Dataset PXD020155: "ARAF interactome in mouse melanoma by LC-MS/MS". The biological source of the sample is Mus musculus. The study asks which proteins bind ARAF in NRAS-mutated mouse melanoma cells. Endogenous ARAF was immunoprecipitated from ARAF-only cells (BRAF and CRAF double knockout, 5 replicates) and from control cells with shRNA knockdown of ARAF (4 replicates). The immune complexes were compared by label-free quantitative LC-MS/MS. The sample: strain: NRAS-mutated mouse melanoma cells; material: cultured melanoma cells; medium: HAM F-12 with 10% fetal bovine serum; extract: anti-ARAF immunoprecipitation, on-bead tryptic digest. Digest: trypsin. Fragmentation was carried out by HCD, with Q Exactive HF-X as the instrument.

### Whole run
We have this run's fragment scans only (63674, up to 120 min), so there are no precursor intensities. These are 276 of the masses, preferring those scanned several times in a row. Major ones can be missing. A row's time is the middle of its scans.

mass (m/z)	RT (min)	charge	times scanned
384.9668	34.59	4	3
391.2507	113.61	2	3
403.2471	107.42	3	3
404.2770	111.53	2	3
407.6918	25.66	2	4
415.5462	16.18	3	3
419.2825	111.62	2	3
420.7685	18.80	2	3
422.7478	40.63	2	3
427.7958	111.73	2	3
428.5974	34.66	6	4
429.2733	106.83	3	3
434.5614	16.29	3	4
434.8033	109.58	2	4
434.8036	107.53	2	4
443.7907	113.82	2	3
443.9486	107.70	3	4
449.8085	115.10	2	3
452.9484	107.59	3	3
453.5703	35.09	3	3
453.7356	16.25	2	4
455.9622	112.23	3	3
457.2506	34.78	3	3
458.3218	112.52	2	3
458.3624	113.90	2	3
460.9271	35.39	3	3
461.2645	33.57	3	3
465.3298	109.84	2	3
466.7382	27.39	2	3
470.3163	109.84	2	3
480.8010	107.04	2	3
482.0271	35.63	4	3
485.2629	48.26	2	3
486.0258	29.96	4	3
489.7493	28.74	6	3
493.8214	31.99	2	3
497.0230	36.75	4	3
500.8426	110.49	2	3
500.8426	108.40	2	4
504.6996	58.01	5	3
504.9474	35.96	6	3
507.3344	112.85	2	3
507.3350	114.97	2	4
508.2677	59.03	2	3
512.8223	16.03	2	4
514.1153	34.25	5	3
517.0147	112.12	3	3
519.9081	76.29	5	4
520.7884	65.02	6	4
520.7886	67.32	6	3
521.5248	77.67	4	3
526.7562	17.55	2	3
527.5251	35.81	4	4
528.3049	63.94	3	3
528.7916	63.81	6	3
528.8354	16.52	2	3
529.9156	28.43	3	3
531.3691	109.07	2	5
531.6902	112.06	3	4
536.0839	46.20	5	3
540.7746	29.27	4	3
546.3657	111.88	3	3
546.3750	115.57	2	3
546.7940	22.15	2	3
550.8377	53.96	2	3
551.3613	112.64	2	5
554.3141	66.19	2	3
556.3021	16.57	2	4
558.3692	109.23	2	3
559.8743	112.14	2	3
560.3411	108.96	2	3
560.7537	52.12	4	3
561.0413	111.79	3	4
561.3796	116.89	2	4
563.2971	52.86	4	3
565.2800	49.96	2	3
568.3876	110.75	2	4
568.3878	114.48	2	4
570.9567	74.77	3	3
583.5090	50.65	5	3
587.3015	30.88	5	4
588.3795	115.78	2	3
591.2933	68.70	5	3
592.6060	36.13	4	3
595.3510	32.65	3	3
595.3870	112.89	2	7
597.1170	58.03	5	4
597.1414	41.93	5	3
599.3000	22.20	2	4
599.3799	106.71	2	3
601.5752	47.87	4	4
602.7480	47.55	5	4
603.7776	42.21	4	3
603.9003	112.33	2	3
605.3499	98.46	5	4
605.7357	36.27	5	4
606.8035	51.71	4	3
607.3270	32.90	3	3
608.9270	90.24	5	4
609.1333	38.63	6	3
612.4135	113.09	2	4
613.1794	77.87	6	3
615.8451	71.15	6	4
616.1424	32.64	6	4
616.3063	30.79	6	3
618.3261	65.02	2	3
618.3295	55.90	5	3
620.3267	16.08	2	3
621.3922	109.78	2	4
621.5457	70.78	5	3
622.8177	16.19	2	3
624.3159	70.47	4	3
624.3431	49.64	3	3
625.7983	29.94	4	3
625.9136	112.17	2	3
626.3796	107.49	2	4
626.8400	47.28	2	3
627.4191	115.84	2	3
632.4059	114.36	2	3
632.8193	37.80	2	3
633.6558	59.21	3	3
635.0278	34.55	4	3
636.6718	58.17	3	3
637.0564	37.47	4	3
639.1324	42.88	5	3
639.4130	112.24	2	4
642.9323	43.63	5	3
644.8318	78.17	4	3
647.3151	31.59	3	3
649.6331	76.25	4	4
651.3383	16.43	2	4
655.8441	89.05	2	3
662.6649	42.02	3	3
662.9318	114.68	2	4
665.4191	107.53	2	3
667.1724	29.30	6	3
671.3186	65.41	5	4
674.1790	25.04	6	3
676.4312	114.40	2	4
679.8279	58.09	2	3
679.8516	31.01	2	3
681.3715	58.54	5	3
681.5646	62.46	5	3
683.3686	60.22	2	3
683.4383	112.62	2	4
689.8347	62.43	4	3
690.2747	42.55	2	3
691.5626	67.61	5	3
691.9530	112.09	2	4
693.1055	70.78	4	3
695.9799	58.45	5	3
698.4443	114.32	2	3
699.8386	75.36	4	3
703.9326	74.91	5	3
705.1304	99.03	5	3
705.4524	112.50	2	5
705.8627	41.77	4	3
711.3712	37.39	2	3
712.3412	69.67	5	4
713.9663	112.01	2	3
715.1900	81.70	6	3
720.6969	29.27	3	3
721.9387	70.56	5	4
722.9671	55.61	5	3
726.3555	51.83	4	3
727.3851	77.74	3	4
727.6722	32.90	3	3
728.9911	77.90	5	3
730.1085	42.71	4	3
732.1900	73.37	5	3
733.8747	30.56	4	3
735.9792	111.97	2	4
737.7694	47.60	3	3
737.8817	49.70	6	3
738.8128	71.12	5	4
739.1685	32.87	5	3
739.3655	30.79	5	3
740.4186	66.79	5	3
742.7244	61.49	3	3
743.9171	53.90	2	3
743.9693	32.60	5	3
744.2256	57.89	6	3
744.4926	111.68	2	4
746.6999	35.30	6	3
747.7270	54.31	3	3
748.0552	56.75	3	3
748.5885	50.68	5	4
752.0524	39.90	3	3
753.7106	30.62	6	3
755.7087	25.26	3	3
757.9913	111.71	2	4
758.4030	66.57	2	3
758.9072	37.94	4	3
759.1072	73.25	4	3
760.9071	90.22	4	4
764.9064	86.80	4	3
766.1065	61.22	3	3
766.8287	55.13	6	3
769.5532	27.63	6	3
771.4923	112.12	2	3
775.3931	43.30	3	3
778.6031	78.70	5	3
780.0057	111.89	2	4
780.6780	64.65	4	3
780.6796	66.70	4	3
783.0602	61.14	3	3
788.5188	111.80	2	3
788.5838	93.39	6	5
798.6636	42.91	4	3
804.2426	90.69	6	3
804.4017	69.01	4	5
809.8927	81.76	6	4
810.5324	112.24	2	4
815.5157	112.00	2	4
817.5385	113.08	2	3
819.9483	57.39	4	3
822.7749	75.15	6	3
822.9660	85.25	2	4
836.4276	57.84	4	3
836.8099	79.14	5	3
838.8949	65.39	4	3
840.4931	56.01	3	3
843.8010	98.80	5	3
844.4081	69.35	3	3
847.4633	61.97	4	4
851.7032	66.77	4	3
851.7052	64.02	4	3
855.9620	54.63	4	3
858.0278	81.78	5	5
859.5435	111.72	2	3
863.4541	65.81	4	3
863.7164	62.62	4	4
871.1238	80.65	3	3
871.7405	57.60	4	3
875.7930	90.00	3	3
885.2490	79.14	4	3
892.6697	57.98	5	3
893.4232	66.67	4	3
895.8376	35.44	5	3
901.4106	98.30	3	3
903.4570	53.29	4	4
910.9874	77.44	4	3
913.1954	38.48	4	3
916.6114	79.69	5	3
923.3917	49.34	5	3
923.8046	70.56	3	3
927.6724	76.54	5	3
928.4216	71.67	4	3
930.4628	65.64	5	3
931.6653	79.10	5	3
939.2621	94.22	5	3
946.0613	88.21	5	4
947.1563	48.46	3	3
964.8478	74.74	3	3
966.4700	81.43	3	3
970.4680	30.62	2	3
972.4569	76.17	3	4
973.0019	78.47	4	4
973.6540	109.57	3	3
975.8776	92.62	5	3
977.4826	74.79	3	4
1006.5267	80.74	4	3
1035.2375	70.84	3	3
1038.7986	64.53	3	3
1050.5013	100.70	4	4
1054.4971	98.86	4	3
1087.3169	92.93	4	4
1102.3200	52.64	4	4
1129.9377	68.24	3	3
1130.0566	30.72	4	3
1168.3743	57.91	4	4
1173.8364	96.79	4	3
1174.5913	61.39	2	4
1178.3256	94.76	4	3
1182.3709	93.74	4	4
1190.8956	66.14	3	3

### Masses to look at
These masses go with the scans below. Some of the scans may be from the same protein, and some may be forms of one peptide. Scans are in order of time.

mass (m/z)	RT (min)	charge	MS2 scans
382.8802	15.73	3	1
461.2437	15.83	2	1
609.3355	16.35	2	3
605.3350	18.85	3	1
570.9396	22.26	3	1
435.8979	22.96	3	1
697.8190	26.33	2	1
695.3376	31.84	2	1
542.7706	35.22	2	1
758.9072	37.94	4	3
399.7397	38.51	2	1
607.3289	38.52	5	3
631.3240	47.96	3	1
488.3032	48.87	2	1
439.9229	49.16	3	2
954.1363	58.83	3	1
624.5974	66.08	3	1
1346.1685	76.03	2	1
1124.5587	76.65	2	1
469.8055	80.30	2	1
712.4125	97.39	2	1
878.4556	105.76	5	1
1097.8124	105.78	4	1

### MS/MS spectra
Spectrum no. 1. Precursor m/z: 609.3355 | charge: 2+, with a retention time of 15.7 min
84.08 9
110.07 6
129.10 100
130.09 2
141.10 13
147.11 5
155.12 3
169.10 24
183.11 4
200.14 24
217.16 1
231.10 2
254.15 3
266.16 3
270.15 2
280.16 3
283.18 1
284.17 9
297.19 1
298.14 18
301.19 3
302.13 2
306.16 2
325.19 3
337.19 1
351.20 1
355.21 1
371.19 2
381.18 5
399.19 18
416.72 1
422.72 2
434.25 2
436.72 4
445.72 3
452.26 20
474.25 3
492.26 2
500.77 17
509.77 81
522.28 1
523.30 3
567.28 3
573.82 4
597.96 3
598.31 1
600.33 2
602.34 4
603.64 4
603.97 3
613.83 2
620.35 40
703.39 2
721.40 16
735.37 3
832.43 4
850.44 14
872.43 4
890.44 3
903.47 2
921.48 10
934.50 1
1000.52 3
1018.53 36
Best match: AKPAETPAPAHK
Posterior probability: 99%
Could also be: none
From: Dihydrolipoyllysine-residue succinyltransferase component of 2-oxoglutarate dehydrogenase complex, mitochondrial (Dlst, Q9D2G2)
Fragment annotation: 84.08 imm K-17, 110.07 imm H, 129.10 y1-18, 130.09 y1-17, 141.10 internal PA-28, 147.11 y1, 169.10 internal PA, 183.11 b2-17, 200.14 b2, 231.10 internal ET, 266.16 y2-18, 270.15 internal TPA, 280.16 b3-17, 284.17 y2, 297.19 b3, 298.14 internal PAE, 302.13 internal AET, 306.16 internal PAH, 337.19 internal PAPA, 351.20 b4-17, 355.21 y3, 399.19 internal PAET, 416.72 y8-18^2+, 434.25 y4-18, 452.26 y4, 474.25 internal PAPAH, 500.77 y10-18^2+, 509.77 y10^2+, 523.30 y5, 567.28 internal PAETPA, 573.82 y11^2+, 600.33 precursor-18^2+, 620.35 y6, 703.39 y7-18, 721.40 y7, 832.43 y8-18, 850.44 y8, 903.47 y9-18, 921.48 y9, 934.50 b10, 1000.52 y10-18, 1018.53 y10

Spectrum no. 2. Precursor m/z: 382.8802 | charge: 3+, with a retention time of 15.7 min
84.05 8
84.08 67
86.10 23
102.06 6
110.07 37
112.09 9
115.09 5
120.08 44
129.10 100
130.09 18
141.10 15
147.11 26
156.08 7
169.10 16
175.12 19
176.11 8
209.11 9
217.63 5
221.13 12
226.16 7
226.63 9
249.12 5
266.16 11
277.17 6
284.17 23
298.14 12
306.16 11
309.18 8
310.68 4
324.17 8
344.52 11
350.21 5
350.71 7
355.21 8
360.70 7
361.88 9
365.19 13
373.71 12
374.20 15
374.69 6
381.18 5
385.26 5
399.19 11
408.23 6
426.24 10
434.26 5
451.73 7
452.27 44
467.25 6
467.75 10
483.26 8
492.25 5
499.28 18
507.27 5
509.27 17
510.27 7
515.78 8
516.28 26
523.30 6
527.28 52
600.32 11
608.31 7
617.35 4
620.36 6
Relative to scan 1, the neutral mass is about 71.04 Da lighter. Shared peaks include scan 1's y1, y2, y3, y4, y5 and y6. Shifted by that mass: that scan's b3 to 226.16 (b2 here).
Best match: KPAETPAPAHK
Posterior probability: 99%
Could also be: none
From: Dihydrolipoyllysine-residue succinyltransferase component of 2-oxoglutarate dehydrogenase complex, mitochondrial (Dlst, Q9D2G2)
Fragment annotation: 84.05 imm E-18, 84.08 imm K-17, 102.06 imm E, 110.07 imm H, 129.10 y1-18, 130.09 y1-17, 147.11 y1, 226.16 b2, 226.63 y4^2+, 266.16 y2-18, 284.17 y2, 298.14 internal PAE, 306.16 internal PAH, 310.68 y6^2+, 355.21 y3, 399.19 internal PAET, 408.23 b4-18, 426.24 b4, 452.27 y4, 492.25 b10-17^2+, 509.27 b5-18, 523.30 y5, 527.28 b5, 620.36 y6

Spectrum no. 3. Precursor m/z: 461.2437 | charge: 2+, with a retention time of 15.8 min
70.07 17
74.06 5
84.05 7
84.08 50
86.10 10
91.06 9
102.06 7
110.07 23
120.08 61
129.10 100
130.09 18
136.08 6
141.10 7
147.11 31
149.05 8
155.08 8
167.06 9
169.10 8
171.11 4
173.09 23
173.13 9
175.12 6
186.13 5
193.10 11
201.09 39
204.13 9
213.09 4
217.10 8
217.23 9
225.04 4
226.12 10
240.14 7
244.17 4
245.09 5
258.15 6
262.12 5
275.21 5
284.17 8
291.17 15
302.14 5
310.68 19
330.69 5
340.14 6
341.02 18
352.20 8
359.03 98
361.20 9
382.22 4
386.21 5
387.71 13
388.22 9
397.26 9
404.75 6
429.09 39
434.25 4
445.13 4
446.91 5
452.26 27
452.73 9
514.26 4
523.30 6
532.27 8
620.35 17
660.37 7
Against scan 2, the neutral mass is about 225.15 Da lighter. Shared peaks include that scan's y1, y2, y4, y5, y6 and y6^2+. Shifted by that mass: scan 2's b4 to 201.09 (b2 here), b5 to 302.14 (b3 here).
Best match: AETPAPAHK
Posterior probability: 99%
Could also be: none
From: Dihydrolipoyllysine-residue succinyltransferase component of 2-oxoglutarate dehydrogenase complex, mitochondrial (Dlst, Q9D2G2)
Fragment annotation: 70.07 imm P, 74.06 imm T, 84.05 imm E-18, 84.08 imm K-17, 102.06 imm E, 110.07 imm H, 129.10 y1-18, 130.09 y1-17, 147.11 y1, 173.09 a2, 201.09 b2, 240.14 internal APA, 284.17 y2, 302.14 b3, 310.68 y6^2+, 352.20 y7-18^2+, 361.20 y7^2+, 434.25 y4-18, 452.26 y4, 452.73 precursor-17^2+, 523.30 y5, 620.35 y6

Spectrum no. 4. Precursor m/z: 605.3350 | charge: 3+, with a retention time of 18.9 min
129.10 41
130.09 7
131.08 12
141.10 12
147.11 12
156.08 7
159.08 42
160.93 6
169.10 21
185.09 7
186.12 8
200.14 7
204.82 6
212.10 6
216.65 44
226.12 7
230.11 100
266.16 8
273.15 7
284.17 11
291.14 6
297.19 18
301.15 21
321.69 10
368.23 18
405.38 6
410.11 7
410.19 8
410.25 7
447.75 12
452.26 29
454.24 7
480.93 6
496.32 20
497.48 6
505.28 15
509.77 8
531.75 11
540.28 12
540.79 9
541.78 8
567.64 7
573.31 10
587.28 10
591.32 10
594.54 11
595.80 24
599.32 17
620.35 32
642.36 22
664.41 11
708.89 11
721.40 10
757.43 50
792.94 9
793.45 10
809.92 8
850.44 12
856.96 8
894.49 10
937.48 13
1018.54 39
Against scan 1, the neutral mass is about 596.33 Da heavier. The peaks in common include scan 1's y1, y2, y4, y6, y7, y8, y10 and y10^2+.
Best match: TGAAPAKAKPAETPAPAHK
Posterior probability: 99%
Could also be: none
From: Dihydrolipoyllysine-residue succinyltransferase component of 2-oxoglutarate dehydrogenase complex, mitochondrial (Dlst, Q9D2G2)
Fragment annotation: 129.10 y1-18, 130.09 y1-17, 131.08 a2, 141.10 internal AP-28, 147.11 y1, 159.08 b2, 169.10 internal AP, 200.14 internal AK, 212.10 b3-18, 230.11 b3, 266.16 y2-18, 273.15 a4, 284.17 y2, 297.19 internal PAK, 301.15 b4, 368.23 internal APAK, 452.26 y4, 496.32 internal PAKAK, 509.77 y10^2+, 599.32 precursor-18^3+, 620.35 y6, 708.89 y14^2+, 721.40 y7, 757.43 y15^2+, 792.94 y16^2+, 850.44 y8, 856.96 y18^2+, 1018.54 y10

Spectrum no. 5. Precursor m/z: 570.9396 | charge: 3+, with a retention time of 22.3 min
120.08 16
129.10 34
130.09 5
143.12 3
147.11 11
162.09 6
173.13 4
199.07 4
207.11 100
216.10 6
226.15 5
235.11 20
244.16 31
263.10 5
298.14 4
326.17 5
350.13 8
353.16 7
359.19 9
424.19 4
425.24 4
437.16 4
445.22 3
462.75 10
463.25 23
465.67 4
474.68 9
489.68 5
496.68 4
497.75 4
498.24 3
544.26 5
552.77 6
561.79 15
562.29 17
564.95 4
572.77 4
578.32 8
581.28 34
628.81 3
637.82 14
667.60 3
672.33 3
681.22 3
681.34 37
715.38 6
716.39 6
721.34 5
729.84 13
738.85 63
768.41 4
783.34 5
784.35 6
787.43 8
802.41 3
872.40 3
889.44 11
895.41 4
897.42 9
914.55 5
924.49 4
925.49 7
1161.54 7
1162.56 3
Best match: SFDSLGSQSSHSRTSK
Posterior probability: 99%
Could also be: none
From: Rho guanine nucleotide exchange factor 7 (Arhgef7, Q9ES28)
Fragment annotation: 120.08 imm F, 129.10 y1-18, 130.09 y1-17, 147.11 y1, 207.11 a2, 216.10 internal SQ, 235.11 b2, 263.10 internal FD, 350.13 b3, 437.16 b4, 552.77 y10^2+, 572.77 y11-17^2+, 578.32 y5, 581.28 y11^2+, 637.82 y12^2+, 672.33 y13-18^2+, 681.34 y13^2+, 715.38 y6, 729.84 y14-18^2+, 738.85 y14^2+, 802.41 y7, 889.44 y8

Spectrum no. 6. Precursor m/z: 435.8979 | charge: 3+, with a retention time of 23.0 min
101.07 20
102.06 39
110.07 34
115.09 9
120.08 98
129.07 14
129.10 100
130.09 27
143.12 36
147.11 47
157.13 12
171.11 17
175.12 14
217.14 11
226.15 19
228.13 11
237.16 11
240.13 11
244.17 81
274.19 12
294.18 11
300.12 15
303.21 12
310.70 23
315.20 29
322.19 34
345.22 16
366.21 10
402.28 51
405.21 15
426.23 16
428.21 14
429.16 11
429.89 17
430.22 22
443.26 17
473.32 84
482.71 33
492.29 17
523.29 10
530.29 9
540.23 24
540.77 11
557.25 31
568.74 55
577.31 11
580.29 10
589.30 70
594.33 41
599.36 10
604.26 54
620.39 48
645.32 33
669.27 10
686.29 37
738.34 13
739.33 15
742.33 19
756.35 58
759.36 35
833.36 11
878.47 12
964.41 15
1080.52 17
Best match: KPSDEEFAVRK
Posterior probability: 99%
Could also be: none
From: Rho guanine nucleotide exchange factor 7 (Arhgef7, Q9ES28)
Fragment annotation: 102.06 imm E, 120.08 imm F, 129.10 y1-18, 130.09 y1-17, 143.12 internal AV-28, 147.11 y1, 171.11 internal AV, 226.15 b2, 237.16 y4^2+, 300.12 internal PSD, 303.21 y2, 310.70 y5^2+, 366.21 y6-18^2+, 402.28 y3, 428.21 b4, 429.16 internal PSDE, 429.89 precursor-18^3+, 430.22 precursor-17^3+, 473.32 y4, 540.23 b5-17, 540.77 y9^2+, 557.25 b5, 580.29 b10^2+, 589.30 y10^2+, 620.39 y5, 669.27 b6-17, 686.29 b6, 833.36 b7, 878.47 y7, 1080.52 y9
Another precursor seems to contribute: LNDSQAPK (2+), giving 228.13 b2, 244.17 y2, 315.20 y3, 443.26 y4, 530.29 y5, 645.32 y6, 759.36 y7

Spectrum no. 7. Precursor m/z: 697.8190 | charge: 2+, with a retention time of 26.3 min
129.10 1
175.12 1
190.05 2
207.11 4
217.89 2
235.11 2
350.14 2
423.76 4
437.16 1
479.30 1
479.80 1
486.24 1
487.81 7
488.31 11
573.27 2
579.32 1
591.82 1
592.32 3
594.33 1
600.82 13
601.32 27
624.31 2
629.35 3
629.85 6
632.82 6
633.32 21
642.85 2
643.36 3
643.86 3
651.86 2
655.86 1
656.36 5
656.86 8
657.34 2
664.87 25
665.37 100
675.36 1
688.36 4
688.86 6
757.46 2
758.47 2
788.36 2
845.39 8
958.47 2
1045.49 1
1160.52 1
Against scan 5, this peptide measures about 316.17 Da lighter. Shared peaks include scan 5's b2, b3 and b4. Moved by the same mass: scan 5's y7 to 486.24 (y4 here), y8 to 573.27 (y5 here).
Best match: SFDSLGSQSSHSR
Posterior probability: 90%
Could also be: none
From: Rho guanine nucleotide exchange factor 7 (Arhgef7, Q9ES28)
Fragment annotation: 175.12 y1, 207.11 a2, 235.11 b2, 350.14 b3, 437.16 b4, 486.24 y4, 573.27 y5, 788.36 y7, 845.39 y8, 958.47 y9, 1045.49 y10, 1160.52 y11

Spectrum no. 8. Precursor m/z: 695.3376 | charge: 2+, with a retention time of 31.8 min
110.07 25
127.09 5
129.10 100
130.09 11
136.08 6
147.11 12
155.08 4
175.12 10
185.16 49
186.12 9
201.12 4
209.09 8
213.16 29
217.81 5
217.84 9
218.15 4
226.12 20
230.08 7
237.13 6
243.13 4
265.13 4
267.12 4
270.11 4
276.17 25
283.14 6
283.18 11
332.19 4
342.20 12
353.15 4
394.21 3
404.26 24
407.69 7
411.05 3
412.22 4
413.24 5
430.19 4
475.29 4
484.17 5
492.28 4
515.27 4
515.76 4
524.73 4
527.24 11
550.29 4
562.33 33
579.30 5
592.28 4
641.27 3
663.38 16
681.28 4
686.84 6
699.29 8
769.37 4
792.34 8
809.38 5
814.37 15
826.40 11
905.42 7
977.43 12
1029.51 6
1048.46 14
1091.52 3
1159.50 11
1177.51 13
Best match: VIEAYC(triox)TSAKTR
Posterior probability: 90%
Could also be: none
From: Rho guanine nucleotide exchange factor 7 (Arhgef7, Q9ES28)
Fragment annotation: 136.08 imm Y, 175.12 y1, 185.16 a2, 213.16 b2, 243.13 internal IE, 276.17 y2, 332.19 y6^2+, 342.20 b3, 404.26 y3, 407.69 y7^2+, 413.24 b4, 475.29 y4, 524.73 y9^2+, 562.33 y5, 663.38 y6, 814.37 y7, 977.43 y8, 1048.46 y9, 1159.50 y10-18, 1177.51 y10

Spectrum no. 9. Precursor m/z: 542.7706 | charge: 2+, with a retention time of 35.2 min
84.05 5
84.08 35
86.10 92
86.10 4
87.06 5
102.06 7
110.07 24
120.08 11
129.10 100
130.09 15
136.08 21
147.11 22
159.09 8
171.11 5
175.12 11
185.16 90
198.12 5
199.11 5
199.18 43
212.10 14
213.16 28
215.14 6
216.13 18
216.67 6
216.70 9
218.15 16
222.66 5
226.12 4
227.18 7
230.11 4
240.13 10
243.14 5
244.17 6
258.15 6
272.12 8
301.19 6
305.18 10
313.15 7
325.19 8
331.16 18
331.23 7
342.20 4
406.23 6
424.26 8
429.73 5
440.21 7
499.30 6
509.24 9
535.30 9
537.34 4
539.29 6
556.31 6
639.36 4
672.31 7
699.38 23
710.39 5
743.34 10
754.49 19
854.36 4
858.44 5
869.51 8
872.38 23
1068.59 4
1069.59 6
Compared with scan 8, this peptide measures about 305.13 Da lighter. Shared peaks include scan 8's b2 and b3. Shifted by that mass: that scan's y7 to 509.24 (y5 here), y8 to 672.31 (y6 here), y9 to 743.34 (y7 here), y10 to 872.38 (y8 here).
Best match: VIEAYCTSAK
Posterior probability: 99%
Could also be: none
From: Rho guanine nucleotide exchange factor 7 (Arhgef7, Q9ES28)
Fragment annotation: 84.05 imm E-18, 84.08 imm K-17, 86.10 imm L/I, 102.06 imm E, 129.10 y1-18, 130.09 y1-17, 136.08 imm Y, 147.11 y1, 185.16 a2, 213.16 b2, 218.15 y2, 305.18 y3, 342.20 b3, 406.23 y4, 509.24 y5, 672.31 y6, 743.34 y7, 854.36 y8-18, 872.38 y8

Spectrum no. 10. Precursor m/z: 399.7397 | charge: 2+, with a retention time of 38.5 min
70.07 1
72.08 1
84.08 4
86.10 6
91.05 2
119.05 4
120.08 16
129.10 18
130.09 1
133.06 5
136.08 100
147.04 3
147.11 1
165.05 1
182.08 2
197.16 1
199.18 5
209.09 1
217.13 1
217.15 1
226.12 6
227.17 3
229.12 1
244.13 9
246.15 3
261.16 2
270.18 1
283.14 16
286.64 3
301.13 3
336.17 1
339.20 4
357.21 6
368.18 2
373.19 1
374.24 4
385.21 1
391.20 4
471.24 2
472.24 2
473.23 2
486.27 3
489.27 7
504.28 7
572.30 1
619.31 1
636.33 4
Best match: LLVPDGGK
Posterior probability: 50%
Could also be: none of these, probability 50%
From: Dihydrolipoyllysine-residue succinyltransferase component of 2-oxoglutarate dehydrogenase complex, mitochondrial (Dlst, Q9D2G2), if the peptide is right
Fragment annotation: 70.07 imm P, 72.08 imm V, 84.08 imm K-17, 86.10 imm L/I, 129.10 y1-18, 130.09 y1-17, 147.11 y1, 199.18 a2, 227.17 b2, 244.13 y3-17, 261.16 y3, 473.23 y5, 572.30 y6

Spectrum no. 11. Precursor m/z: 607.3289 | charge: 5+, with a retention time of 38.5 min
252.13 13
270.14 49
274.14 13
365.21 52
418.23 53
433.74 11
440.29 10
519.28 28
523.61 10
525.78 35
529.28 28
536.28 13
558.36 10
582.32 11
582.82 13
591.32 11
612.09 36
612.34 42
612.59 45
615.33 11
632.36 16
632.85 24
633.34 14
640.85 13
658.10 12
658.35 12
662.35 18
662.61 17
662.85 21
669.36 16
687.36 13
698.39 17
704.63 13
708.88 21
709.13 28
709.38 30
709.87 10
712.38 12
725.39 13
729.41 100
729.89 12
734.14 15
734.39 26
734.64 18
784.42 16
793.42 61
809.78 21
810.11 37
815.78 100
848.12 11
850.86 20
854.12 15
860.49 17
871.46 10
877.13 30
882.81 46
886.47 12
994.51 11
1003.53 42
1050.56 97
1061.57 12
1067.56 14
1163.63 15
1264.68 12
Best match: VTSVSNPTIKPHSVPSHTLPSHPLTPSSK
Posterior probability: 99%
Could also be: none
From: Rho guanine nucleotide exchange factor 7 (Arhgef7, Q9ES28)
Fragment annotation: 270.14 b3-18, 274.14 internal SVS, 365.21 y7^2+, 418.23 y4, 433.74 y8^2+, 440.29 internal PTIK, 519.28 y5, 525.78 y10^2+, 529.28 y15^3+, 536.28 internal PSHTL, 582.32 y11^2+, 582.82 y11^2+ M+1, 591.32 y17^3+, 615.33 y6-17, 632.36 y6, 632.85 y12^2+, 669.36 y19^3+, 712.38 y7-17, 729.41 y7, 784.42 y15-18^2+, 793.42 y15^2+, 815.78 y23^3+, 882.81 y25^3+, 886.47 y17^2+, 994.51 y19-18^2+, 1003.53 y19^2+, 1050.56 y10, 1067.56 y20^2+, 1264.68 y12

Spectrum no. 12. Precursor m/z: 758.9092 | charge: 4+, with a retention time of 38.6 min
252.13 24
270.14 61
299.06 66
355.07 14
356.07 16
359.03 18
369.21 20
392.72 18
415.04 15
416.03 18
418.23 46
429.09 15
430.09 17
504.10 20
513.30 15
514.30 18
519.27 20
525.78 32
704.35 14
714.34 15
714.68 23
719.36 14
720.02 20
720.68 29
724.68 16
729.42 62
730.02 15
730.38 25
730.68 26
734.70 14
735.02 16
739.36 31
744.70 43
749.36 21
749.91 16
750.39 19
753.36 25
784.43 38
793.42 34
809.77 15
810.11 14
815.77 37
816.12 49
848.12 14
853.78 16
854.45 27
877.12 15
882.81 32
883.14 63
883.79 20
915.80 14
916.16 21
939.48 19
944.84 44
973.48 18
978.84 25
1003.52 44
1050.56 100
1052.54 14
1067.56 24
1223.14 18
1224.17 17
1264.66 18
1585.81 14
The same neutral mass as scan 11, in a different charge state and at about the same time. Shared peaks include scan 11's y7, y10, y10^2+, y15^2+, y19^2+, y20^2+, y23^3+ and y25^3+.
Best match: VTSVSNPTIKPHSVPSHTLPSHPLTPSSK
Posterior probability: 90%
Could also be: none
From: Rho guanine nucleotide exchange factor 7 (Arhgef7, Q9ES28)
Fragment annotation: 270.14 b3-18, 369.21 b4-18, 418.23 y4, 514.30 b10^2+, 519.27 y5, 525.78 y10^2+, 729.42 y7, 784.43 y15-18^2+, 793.42 y15^2+, 815.77 y23^3+, 853.78 y24^3+, 882.81 y25^3+, 883.14 y25^3+ M+1, 944.84 y27^3+, 1003.52 y19^2+, 1050.56 y10, 1067.56 y20^2+, 1223.14 y23^2+, 1585.81 y15

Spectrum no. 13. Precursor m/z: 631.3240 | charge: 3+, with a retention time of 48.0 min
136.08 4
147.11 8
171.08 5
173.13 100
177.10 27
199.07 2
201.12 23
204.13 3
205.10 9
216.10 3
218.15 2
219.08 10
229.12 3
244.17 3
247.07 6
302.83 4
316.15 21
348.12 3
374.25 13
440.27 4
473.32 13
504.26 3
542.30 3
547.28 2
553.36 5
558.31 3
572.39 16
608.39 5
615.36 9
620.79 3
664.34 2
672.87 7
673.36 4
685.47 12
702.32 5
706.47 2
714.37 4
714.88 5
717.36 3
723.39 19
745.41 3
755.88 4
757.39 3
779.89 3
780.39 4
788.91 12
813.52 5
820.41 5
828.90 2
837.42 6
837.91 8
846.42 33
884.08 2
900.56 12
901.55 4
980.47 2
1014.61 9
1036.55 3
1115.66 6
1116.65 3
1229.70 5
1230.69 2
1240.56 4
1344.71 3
Best match: SLDMTDNTNSQLVVRAK
Posterior probability: 99%
Could also be: none
From: Rho guanine nucleotide exchange factor 7 (Arhgef7, Q9ES28)
Fragment annotation: 147.11 y1, 173.13 a2, 201.12 b2, 216.10 internal NT, 218.15 y2, 219.08 internal DM-28, 229.12 internal LD, 247.07 internal DM, 316.15 b3, 348.12 internal DMT, 374.25 y3, 473.32 y4, 572.39 y5, 615.36 y11^2+, 664.34 y12-17^2+, 672.87 y12^2+, 685.47 y6, 714.37 y13-18^2+, 714.88 y13-17^2+, 723.39 y13^2+, 779.89 y14-18^2+, 780.39 y14-17^2+, 788.91 y14^2+, 813.52 y7, 828.90 b15-18^2+, 837.42 y15-18^2+, 837.91 b15^2+, 846.42 y15^2+, 900.56 y8, 1014.61 y9, 1115.66 y10, 1229.70 y11, 1344.71 y12

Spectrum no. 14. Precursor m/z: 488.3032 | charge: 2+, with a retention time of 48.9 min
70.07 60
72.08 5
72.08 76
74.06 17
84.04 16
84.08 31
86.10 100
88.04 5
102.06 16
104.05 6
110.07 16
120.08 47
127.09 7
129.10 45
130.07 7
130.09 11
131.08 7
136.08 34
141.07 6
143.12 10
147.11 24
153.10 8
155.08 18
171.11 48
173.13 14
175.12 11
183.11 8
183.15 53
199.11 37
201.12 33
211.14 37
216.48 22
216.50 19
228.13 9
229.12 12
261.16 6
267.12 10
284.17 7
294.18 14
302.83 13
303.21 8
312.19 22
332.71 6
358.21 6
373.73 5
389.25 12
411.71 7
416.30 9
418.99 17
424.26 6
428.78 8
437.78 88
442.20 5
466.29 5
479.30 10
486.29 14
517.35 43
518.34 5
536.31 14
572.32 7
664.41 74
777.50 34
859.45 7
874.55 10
Best match: TPLFTLRK
Posterior probability: 99%
Could also be: none
From: Dihydrolipoyllysine-residue succinyltransferase component of 2-oxoglutarate dehydrogenase complex, mitochondrial (Dlst, Q9D2G2)
Fragment annotation: 70.07 imm P, 74.06 a1, 84.08 imm K-17, 86.10 imm L/I, 120.08 imm F, 129.10 y1-18, 130.09 y1-17, 147.11 y1, 171.11 a2, 183.15 internal PL-28, 199.11 b2, 211.14 internal PL, 261.16 internal LF, 294.18 b3-18, 303.21 y2, 312.19 b3, 332.71 y5^2+, 358.21 internal PLF, 389.25 y6^2+, 416.30 y3, 428.78 y7-18^2+, 437.78 y7^2+, 479.30 precursor-18^2+, 517.35 y4, 664.41 y5, 777.50 y6, 874.55 y7

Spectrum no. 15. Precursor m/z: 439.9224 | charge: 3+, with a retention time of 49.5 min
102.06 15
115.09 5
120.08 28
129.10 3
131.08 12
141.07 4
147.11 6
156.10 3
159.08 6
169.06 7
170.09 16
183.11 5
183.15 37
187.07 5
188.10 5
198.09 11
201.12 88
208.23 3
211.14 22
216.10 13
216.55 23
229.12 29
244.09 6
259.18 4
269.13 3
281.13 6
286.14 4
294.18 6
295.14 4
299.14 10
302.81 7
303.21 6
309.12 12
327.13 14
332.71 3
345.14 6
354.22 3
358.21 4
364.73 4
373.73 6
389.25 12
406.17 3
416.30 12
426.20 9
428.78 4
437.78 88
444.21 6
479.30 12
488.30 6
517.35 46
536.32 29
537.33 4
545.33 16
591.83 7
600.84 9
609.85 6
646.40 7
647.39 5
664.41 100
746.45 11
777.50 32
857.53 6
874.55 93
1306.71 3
Compared with scan 14, the neutral mass is about 342.15 Da heavier. Shared peaks include that scan's y3, y4, y5, y5^2+, y6, y6^2+, y7 and y7^2+.
Best match: VEGGTPLFTLRK
Posterior probability: 99%
Could also be: none
From: Dihydrolipoyllysine-residue succinyltransferase component of 2-oxoglutarate dehydrogenase complex, mitochondrial (Dlst, Q9D2G2)
Fragment annotation: 102.06 imm E, 120.08 imm F, 129.10 y1-18, 131.08 internal GT-28, 141.07 internal GT-18, 147.11 y1, 159.08 internal GT, 169.06 internal EG-18, 183.15 internal PL-28, 187.07 internal EG, 198.09 internal GGT-18, 201.12 a2, 211.14 internal PL, 216.10 internal GGT, 229.12 b2, 244.09 internal EGG, 259.18 y4^2+, 286.14 b3, 303.21 y2, 332.71 y5^2+, 345.14 internal EGGT, 358.21 internal PLF, 389.25 y6^2+, 416.30 y3, 426.20 b5-18, 428.78 y7-18^2+, 437.78 y7^2+, 444.21 b5, 479.30 y8-18^2+, 488.30 y8^2+, 517.35 y4, 536.32 y10-18^2+, 545.33 y10^2+, 600.84 y11-18^2+, 609.85 y11^2+, 647.39 y5-17, 664.41 y5, 777.50 y6, 857.53 y7-17, 874.55 y7

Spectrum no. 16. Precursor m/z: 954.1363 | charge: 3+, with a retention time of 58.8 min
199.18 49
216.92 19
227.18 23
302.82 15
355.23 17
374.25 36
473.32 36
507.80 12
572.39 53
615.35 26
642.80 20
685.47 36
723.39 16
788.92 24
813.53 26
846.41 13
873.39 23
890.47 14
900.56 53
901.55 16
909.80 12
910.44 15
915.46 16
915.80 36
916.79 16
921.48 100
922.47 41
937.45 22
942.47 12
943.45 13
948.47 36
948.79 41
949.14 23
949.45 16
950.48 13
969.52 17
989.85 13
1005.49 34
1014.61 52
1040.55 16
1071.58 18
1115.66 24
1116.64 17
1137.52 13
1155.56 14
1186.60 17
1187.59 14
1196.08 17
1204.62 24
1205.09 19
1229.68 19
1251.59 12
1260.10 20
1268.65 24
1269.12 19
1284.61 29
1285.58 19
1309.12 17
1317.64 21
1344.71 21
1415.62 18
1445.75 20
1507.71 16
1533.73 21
Compared with scan 13, this peptide measures about 968.44 Da heavier. The peaks in common include scan 13's y9, y10, y11, y11^2+, y12, y13^2+, y14^2+ and y15^2+. Moved by the same mass: scan 13's b3 to 1284.61 (b10 here).
Best match: LLQS(ph)QYRSLDMTDNTNSQLVVRAK
Posterior probability: 55%
Could also be: LLQSQYRS(ph)LDMTDNTNSQLVVRAK, probability 35%
Too few site-determining ions to place the modification firmly.
From: Rho guanine nucleotide exchange factor 7 (Arhgef7, Q9ES28)
Fragment annotation (first sequence): 199.18 a2, 227.18 b2, 355.23 b3, 374.25 y3, 473.32 y4, 507.80 y9^2+, 572.39 y5, 615.35 y11^2+, 642.80 b10^2+, 685.47 y6, 723.39 y13^2+, 788.92 y14^2+, 813.53 y7, 846.41 y15^2+, 873.39 b14^2+, 900.56 y8, 921.48 precursor-98^3+, 948.47 precursor-17^3+, 1014.61 y9, 1071.58 b9-98, 1115.66 y10, 1186.60 b10-98, 1204.62 y21-98^2+, 1229.68 y11, 1268.65 y22-98^2+, 1284.61 b10, 1309.12 y22-17^2+, 1317.64 y22^2+, 1344.71 y12, 1415.62 b11, 1445.75 y13, 1533.73 b13-98

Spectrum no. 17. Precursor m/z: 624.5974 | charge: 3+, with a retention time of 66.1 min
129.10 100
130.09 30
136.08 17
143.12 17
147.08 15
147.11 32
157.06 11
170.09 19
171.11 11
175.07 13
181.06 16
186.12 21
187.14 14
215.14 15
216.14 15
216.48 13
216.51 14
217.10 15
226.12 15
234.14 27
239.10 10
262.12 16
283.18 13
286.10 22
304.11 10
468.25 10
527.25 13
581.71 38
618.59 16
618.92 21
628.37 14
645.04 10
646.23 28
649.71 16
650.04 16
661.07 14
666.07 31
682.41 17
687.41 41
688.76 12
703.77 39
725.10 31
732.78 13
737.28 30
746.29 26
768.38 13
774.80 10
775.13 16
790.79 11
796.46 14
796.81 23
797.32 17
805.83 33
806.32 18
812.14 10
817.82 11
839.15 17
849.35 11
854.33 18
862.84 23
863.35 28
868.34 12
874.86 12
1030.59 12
Best match: FNFQQTNEDELSFSK plus a calcium ion in place of two protons (+37.947 Da), site not determined
Posterior probability: 40%
Could also be: none of these, probability 60%
From: Rho guanine nucleotide exchange factor 7 (Arhgef7, Q9ES28), if the peptide is right
Fragment annotation: 129.10 y1-18, 130.09 y1-17, 147.11 y1, 216.14 y2-18, 234.14 y2, 262.12 b2, 468.25 y4, 618.59 precursor-18^3+, 618.92 precursor-17^3+, 797.32 y13-17^2+, 805.83 y13^2+, 854.33 y14-17^2+, 862.84 y14^2+, 863.35 y7

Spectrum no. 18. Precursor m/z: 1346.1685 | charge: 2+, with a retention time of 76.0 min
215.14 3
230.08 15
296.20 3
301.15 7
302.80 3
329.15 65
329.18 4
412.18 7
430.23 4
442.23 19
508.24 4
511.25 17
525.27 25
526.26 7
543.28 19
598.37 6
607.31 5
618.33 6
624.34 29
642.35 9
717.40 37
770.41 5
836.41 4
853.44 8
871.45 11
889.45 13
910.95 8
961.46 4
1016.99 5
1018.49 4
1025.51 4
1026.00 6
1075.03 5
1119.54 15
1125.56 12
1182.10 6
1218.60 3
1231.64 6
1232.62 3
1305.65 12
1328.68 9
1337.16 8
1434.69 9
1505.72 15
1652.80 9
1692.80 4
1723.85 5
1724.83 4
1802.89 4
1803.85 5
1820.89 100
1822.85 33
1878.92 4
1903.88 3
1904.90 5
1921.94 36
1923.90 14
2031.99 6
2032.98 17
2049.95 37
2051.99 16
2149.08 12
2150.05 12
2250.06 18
Best match: NDVITVQTPAFAESVTEGDVRWEK
Posterior probability: 99%
Could also be: none
From: Dihydrolipoyllysine-residue succinyltransferase component of 2-oxoglutarate dehydrogenase complex, mitochondrial (Dlst, Q9D2G2)
Fragment annotation: 215.14 internal IT, 230.08 b2, 301.15 a3, 329.15 b3, 329.18 internal TVQ, 430.23 internal TVQT, 442.23 b4, 525.27 b5-18, 543.28 b5, 618.33 y4, 624.34 b6-18, 642.35 b6, 717.40 y5, 770.41 b7, 853.44 b8-18, 871.45 b8, 889.45 y7, 910.95 y16^2+, 961.46 y17^2+, 1016.99 y18-17^2+, 1018.49 y8, 1025.51 y18^2+, 1026.00 y18^2+ M+1, 1075.03 y19^2+, 1119.54 y9, 1125.56 y20^2+, 1182.10 y21^2+, 1218.60 y10, 1231.64 y22^2+, 1305.65 y11, 1337.16 precursor-18^2+, 1434.69 y12, 1505.72 y13, 1652.80 y14, 1723.85 y15, 1802.89 b17, 1803.85 y16-17, 1820.89 y16, 1903.88 y17-18, 1904.90 y17-17, 1921.94 y17, 2031.99 y18-18, 2032.98 y18-17, 2049.95 y18, 2149.08 y19, 2250.06 y20

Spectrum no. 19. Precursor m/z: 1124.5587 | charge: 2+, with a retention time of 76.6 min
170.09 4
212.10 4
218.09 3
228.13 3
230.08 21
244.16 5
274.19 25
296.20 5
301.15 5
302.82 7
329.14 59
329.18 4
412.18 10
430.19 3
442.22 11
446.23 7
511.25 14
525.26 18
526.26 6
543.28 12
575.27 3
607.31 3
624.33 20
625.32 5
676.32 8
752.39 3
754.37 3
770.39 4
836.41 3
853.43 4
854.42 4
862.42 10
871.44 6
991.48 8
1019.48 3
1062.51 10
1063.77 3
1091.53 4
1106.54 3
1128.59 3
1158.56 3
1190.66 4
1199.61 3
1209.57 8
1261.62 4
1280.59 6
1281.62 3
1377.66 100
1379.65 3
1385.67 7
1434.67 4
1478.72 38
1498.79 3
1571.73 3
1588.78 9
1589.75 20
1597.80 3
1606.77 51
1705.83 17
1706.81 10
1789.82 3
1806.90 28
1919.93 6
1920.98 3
Relative to scan 18, the neutral mass is about 443.22 Da lighter. Shared peaks include that scan's b2, b3, b4, b5, b7 and b8. Shifted by that mass: scan 18's y5 to 274.19 (y2 here), y7 to 446.23 (y4 here), y8 to 575.27 (y5 here), y9 to 676.32 (y6 here), y11 to 862.42 (y8 here).
Best match: NDVITVQTPAFAESVTEGDVR
Posterior probability: 99%
Could also be: none
From: Dihydrolipoyllysine-residue succinyltransferase component of 2-oxoglutarate dehydrogenase complex, mitochondrial (Dlst, Q9D2G2)
Fragment annotation: 228.13 internal VQ, 230.08 b2, 274.19 y2, 301.15 a3, 329.14 b3, 329.18 internal TVQ, 442.22 b4, 446.23 y4, 525.26 b5-18, 543.28 b5, 575.27 y5, 624.33 b6-18, 625.32 b6-17, 676.32 y6, 752.39 b7-18, 770.39 b7, 853.43 y16^2+, 854.42 b8-17, 862.42 y8, 871.44 b8, 991.48 y9, 1062.51 y10, 1209.57 y11, 1280.59 y12, 1377.66 y13, 1478.72 y14, 1588.78 y15-18, 1589.75 y15-17, 1606.77 y15, 1705.83 y16, 1806.90 y17

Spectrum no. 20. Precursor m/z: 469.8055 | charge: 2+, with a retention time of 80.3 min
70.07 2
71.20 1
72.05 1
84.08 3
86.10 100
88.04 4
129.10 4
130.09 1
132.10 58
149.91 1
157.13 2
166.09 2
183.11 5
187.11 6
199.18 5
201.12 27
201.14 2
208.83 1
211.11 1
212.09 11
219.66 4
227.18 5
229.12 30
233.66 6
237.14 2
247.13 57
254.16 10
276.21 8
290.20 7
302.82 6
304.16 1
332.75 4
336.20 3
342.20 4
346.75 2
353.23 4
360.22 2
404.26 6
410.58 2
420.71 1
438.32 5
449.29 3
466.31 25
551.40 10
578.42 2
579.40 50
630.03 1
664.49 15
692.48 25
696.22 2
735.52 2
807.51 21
Best match: PRVLLLDL
Posterior probability: 99%
Could also be: none
From: Dihydrolipoyllysine-residue succinyltransferase component of 2-oxoglutarate dehydrogenase complex, mitochondrial (Dlst, Q9D2G2)
Fragment annotation: 70.07 imm P, 86.10 imm L/I, 88.04 imm D, 132.10 y1, 199.18 internal LL-28, 227.18 internal LL, 229.12 y2-18, 233.66 b4^2+, 237.14 b2-17, 247.13 y2, 254.16 b2, 290.20 b5^2+, 336.20 b3-17, 342.20 y3-18, 346.75 b6^2+, 353.23 b3, 360.22 y3, 404.26 b7^2+, 438.32 a4, 449.29 b4-17, 466.31 b4, 551.40 a5, 579.40 b5, 664.49 a6, 692.48 b6, 807.51 b7

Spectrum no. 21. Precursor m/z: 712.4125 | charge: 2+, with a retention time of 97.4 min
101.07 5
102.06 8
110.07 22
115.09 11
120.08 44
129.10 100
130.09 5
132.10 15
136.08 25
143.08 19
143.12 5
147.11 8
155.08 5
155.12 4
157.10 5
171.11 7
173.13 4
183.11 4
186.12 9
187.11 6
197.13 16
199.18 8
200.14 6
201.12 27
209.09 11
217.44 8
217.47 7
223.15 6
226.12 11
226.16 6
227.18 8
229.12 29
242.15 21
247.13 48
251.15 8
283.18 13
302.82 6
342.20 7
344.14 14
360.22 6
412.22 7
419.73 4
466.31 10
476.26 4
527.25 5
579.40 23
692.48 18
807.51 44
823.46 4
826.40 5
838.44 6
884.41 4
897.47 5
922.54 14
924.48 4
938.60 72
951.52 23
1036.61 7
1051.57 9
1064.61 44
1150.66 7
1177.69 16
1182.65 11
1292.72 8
Relative to scan 20, this peptide measures about 485.21 Da heavier. The peaks in common include that scan's y1, y2 and y3. Moved by the same mass, divided by the ion's charge: scan 20's b3 to 838.44 (b8 here), b4 to 951.52 (b9 here), b4^2+ to 476.26 (b9^2+ here), b5 to 1064.61 (b10 here), b6 to 1177.69 (b11 here).
Best match: AAVEDPRVLLLDL
Posterior probability: 99%
Could also be: none
From: Dihydrolipoyllysine-residue succinyltransferase component of 2-oxoglutarate dehydrogenase complex, mitochondrial (Dlst, Q9D2G2)
Fragment annotation: 102.06 imm E, 115.09 a2, 132.10 y1, 143.08 b2, 229.12 y2-18, 242.15 b3, 247.13 y2, 342.20 y3-18, 344.14 internal VED, 360.22 y3, 419.73 b8^2+, 466.31 internal PRVL, 476.26 b9^2+, 579.40 internal PRVLL, 692.48 internal PRVLLL, 838.44 b8, 938.60 y8, 951.52 b9, 1036.61 y9-17, 1064.61 b10, 1177.69 b11, 1292.72 b12

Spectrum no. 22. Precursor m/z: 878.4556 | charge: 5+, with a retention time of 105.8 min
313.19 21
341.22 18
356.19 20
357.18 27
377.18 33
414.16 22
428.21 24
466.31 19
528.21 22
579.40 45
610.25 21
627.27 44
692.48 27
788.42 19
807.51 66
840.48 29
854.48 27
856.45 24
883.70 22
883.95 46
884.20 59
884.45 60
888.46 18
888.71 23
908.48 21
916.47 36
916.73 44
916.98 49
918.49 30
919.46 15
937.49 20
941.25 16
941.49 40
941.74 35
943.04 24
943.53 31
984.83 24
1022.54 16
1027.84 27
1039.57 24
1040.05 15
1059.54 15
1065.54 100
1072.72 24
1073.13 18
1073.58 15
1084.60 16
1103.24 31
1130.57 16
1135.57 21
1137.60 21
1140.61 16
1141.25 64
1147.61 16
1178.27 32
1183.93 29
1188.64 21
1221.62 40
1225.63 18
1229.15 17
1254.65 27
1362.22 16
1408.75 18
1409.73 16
Best match: SYYNVVLQNILETEHEYSKELQSVLSTYLRPLQTSDK
Posterior probability: 90%
Could also be: none
From: Rho guanine nucleotide exchange factor 7 (Arhgef7, Q9ES28)
Fragment annotation: 313.19 internal NVV, 341.22 internal VLQ, 356.19 internal LQN, 377.18 internal YNV, 414.16 b3, 528.21 b4, 610.25 b5-17, 627.27 b5, 788.42 y7, 854.48 y15^2+, 918.49 y16^2+, 984.83 y25^3+, 1027.84 y26^3+, 1039.57 y18^2+, 1065.54 y27^3+, 1103.24 y28^3+, 1141.25 y29^3+, 1183.93 y30^3+, 1221.62 y31^3+, 1254.65 y32^3+, 1408.75 y12

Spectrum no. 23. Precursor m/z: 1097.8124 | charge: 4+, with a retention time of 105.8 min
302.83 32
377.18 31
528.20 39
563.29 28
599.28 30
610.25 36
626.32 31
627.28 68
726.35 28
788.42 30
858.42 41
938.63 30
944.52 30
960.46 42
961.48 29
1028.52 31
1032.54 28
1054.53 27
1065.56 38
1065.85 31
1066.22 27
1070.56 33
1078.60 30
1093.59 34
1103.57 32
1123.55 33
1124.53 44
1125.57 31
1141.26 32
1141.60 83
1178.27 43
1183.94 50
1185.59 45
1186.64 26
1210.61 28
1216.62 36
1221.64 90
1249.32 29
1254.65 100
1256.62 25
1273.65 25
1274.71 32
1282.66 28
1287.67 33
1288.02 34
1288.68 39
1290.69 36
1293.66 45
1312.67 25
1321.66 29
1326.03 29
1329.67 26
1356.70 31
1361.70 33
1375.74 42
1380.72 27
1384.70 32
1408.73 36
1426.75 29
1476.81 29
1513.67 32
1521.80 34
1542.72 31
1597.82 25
Same neutral mass as scan 22, in a different charge state and at about the same time. The peaks in common include that scan's b5, y7, y12, y27^3+, y29^3+, y30^3+, y31^3+ and y32^3+.
Best match: SYYNVVLQNILETEHEYSKELQSVLSTYLRPLQTSDK
Posterior probability: 90%
Could also be: none
From: Rho guanine nucleotide exchange factor 7 (Arhgef7, Q9ES28)
Fragment annotation: 377.18 internal YNV, 528.20 b4, 599.28 a5, 610.25 b5-17, 627.28 b5, 726.35 b6, 788.42 y7, 944.52 y8, 1065.56 y27^3+, 1141.26 y29^3+, 1141.60 y29^3+ M+1, 1183.94 y30^3+, 1221.64 y31^3+, 1254.65 y32^3+, 1287.67 y33^3+, 1290.69 b11-17, 1361.70 y23^2+, 1408.73 y12, 1521.80 y13, 1597.82 y27^2+

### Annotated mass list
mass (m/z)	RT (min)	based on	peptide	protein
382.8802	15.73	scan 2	KPAETPAPAHK	Dlst
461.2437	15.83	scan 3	AETPAPAHK	Dlst
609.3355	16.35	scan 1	AKPAETPAPAHK	Dlst
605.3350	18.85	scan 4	TGAAPAKAKPAETPAPAHK	Dlst
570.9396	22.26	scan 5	SFDSLGSQSSHSRTSK	Arhgef7
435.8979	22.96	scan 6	KPSDEEFAVRK	Arhgef7
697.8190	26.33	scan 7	SFDSLGSQSSHSR	Arhgef7
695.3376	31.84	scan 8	VIEAYC(triox)TSAKTR	Arhgef7
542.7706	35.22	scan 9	VIEAYCTSAK	Arhgef7
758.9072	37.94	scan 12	VTSVSNPTIKPHSVPSHTLPSHPLTPSSK	Arhgef7
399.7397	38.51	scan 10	LLVPDGGK (uncertain)	Dlst, if the peptide is right
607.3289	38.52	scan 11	VTSVSNPTIKPHSVPSHTLPSHPLTPSSK	Arhgef7
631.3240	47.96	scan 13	SLDMTDNTNSQLVVRAK	Arhgef7
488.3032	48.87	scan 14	TPLFTLRK	Dlst
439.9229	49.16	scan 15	VEGGTPLFTLRK	Dlst
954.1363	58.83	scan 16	LLQS(ph)QYRSLDMTDNTNSQLVVRAK (site uncertain)	Arhgef7
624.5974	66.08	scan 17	FNFQQTNEDELSFSK + a calcium ion in place of two protons (+37.947 Da) (site open) (only a guess)	Arhgef7, if the peptide is right
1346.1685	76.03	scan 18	NDVITVQTPAFAESVTEGDVRWEK	Dlst
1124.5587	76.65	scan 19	NDVITVQTPAFAESVTEGDVR	Dlst
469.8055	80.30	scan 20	PRVLLLDL	Dlst
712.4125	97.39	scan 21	AAVEDPRVLLLDL	Dlst
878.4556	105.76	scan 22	SYYNVVLQNILETEHEYSKELQSVLSTYLRPLQTSDK	Arhgef7
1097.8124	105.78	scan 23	SYYNVVLQNILETEHEYSKELQSVLSTYLRPLQTSDK	Arhgef7

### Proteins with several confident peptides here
- Scans 1, 2, 3, 4, 14, 15, 18, 19, 20 and 21: 10 peptides of Dihydrolipoyllysine-residue succinyltransferase component of 2-oxoglutarate dehydrogenase complex, mitochondrial (Dlst, Q9D2G2). These scans cover residues 69-92, 135-165 and 442-454 of its 454 residues. Scan 10 may belong here too.
- Scans 5, 6, 7, 8, 9, 11, 12, 13, 16, 22 and 23: 9 peptides of Rho guanine nucleotide exchange factor 7 (Arhgef7, Q9ES28). These scans cover residues 132-171, 249-285, 558-586, 671-681 and 695-706 of its 862 residues. Scan 17 may belong here too.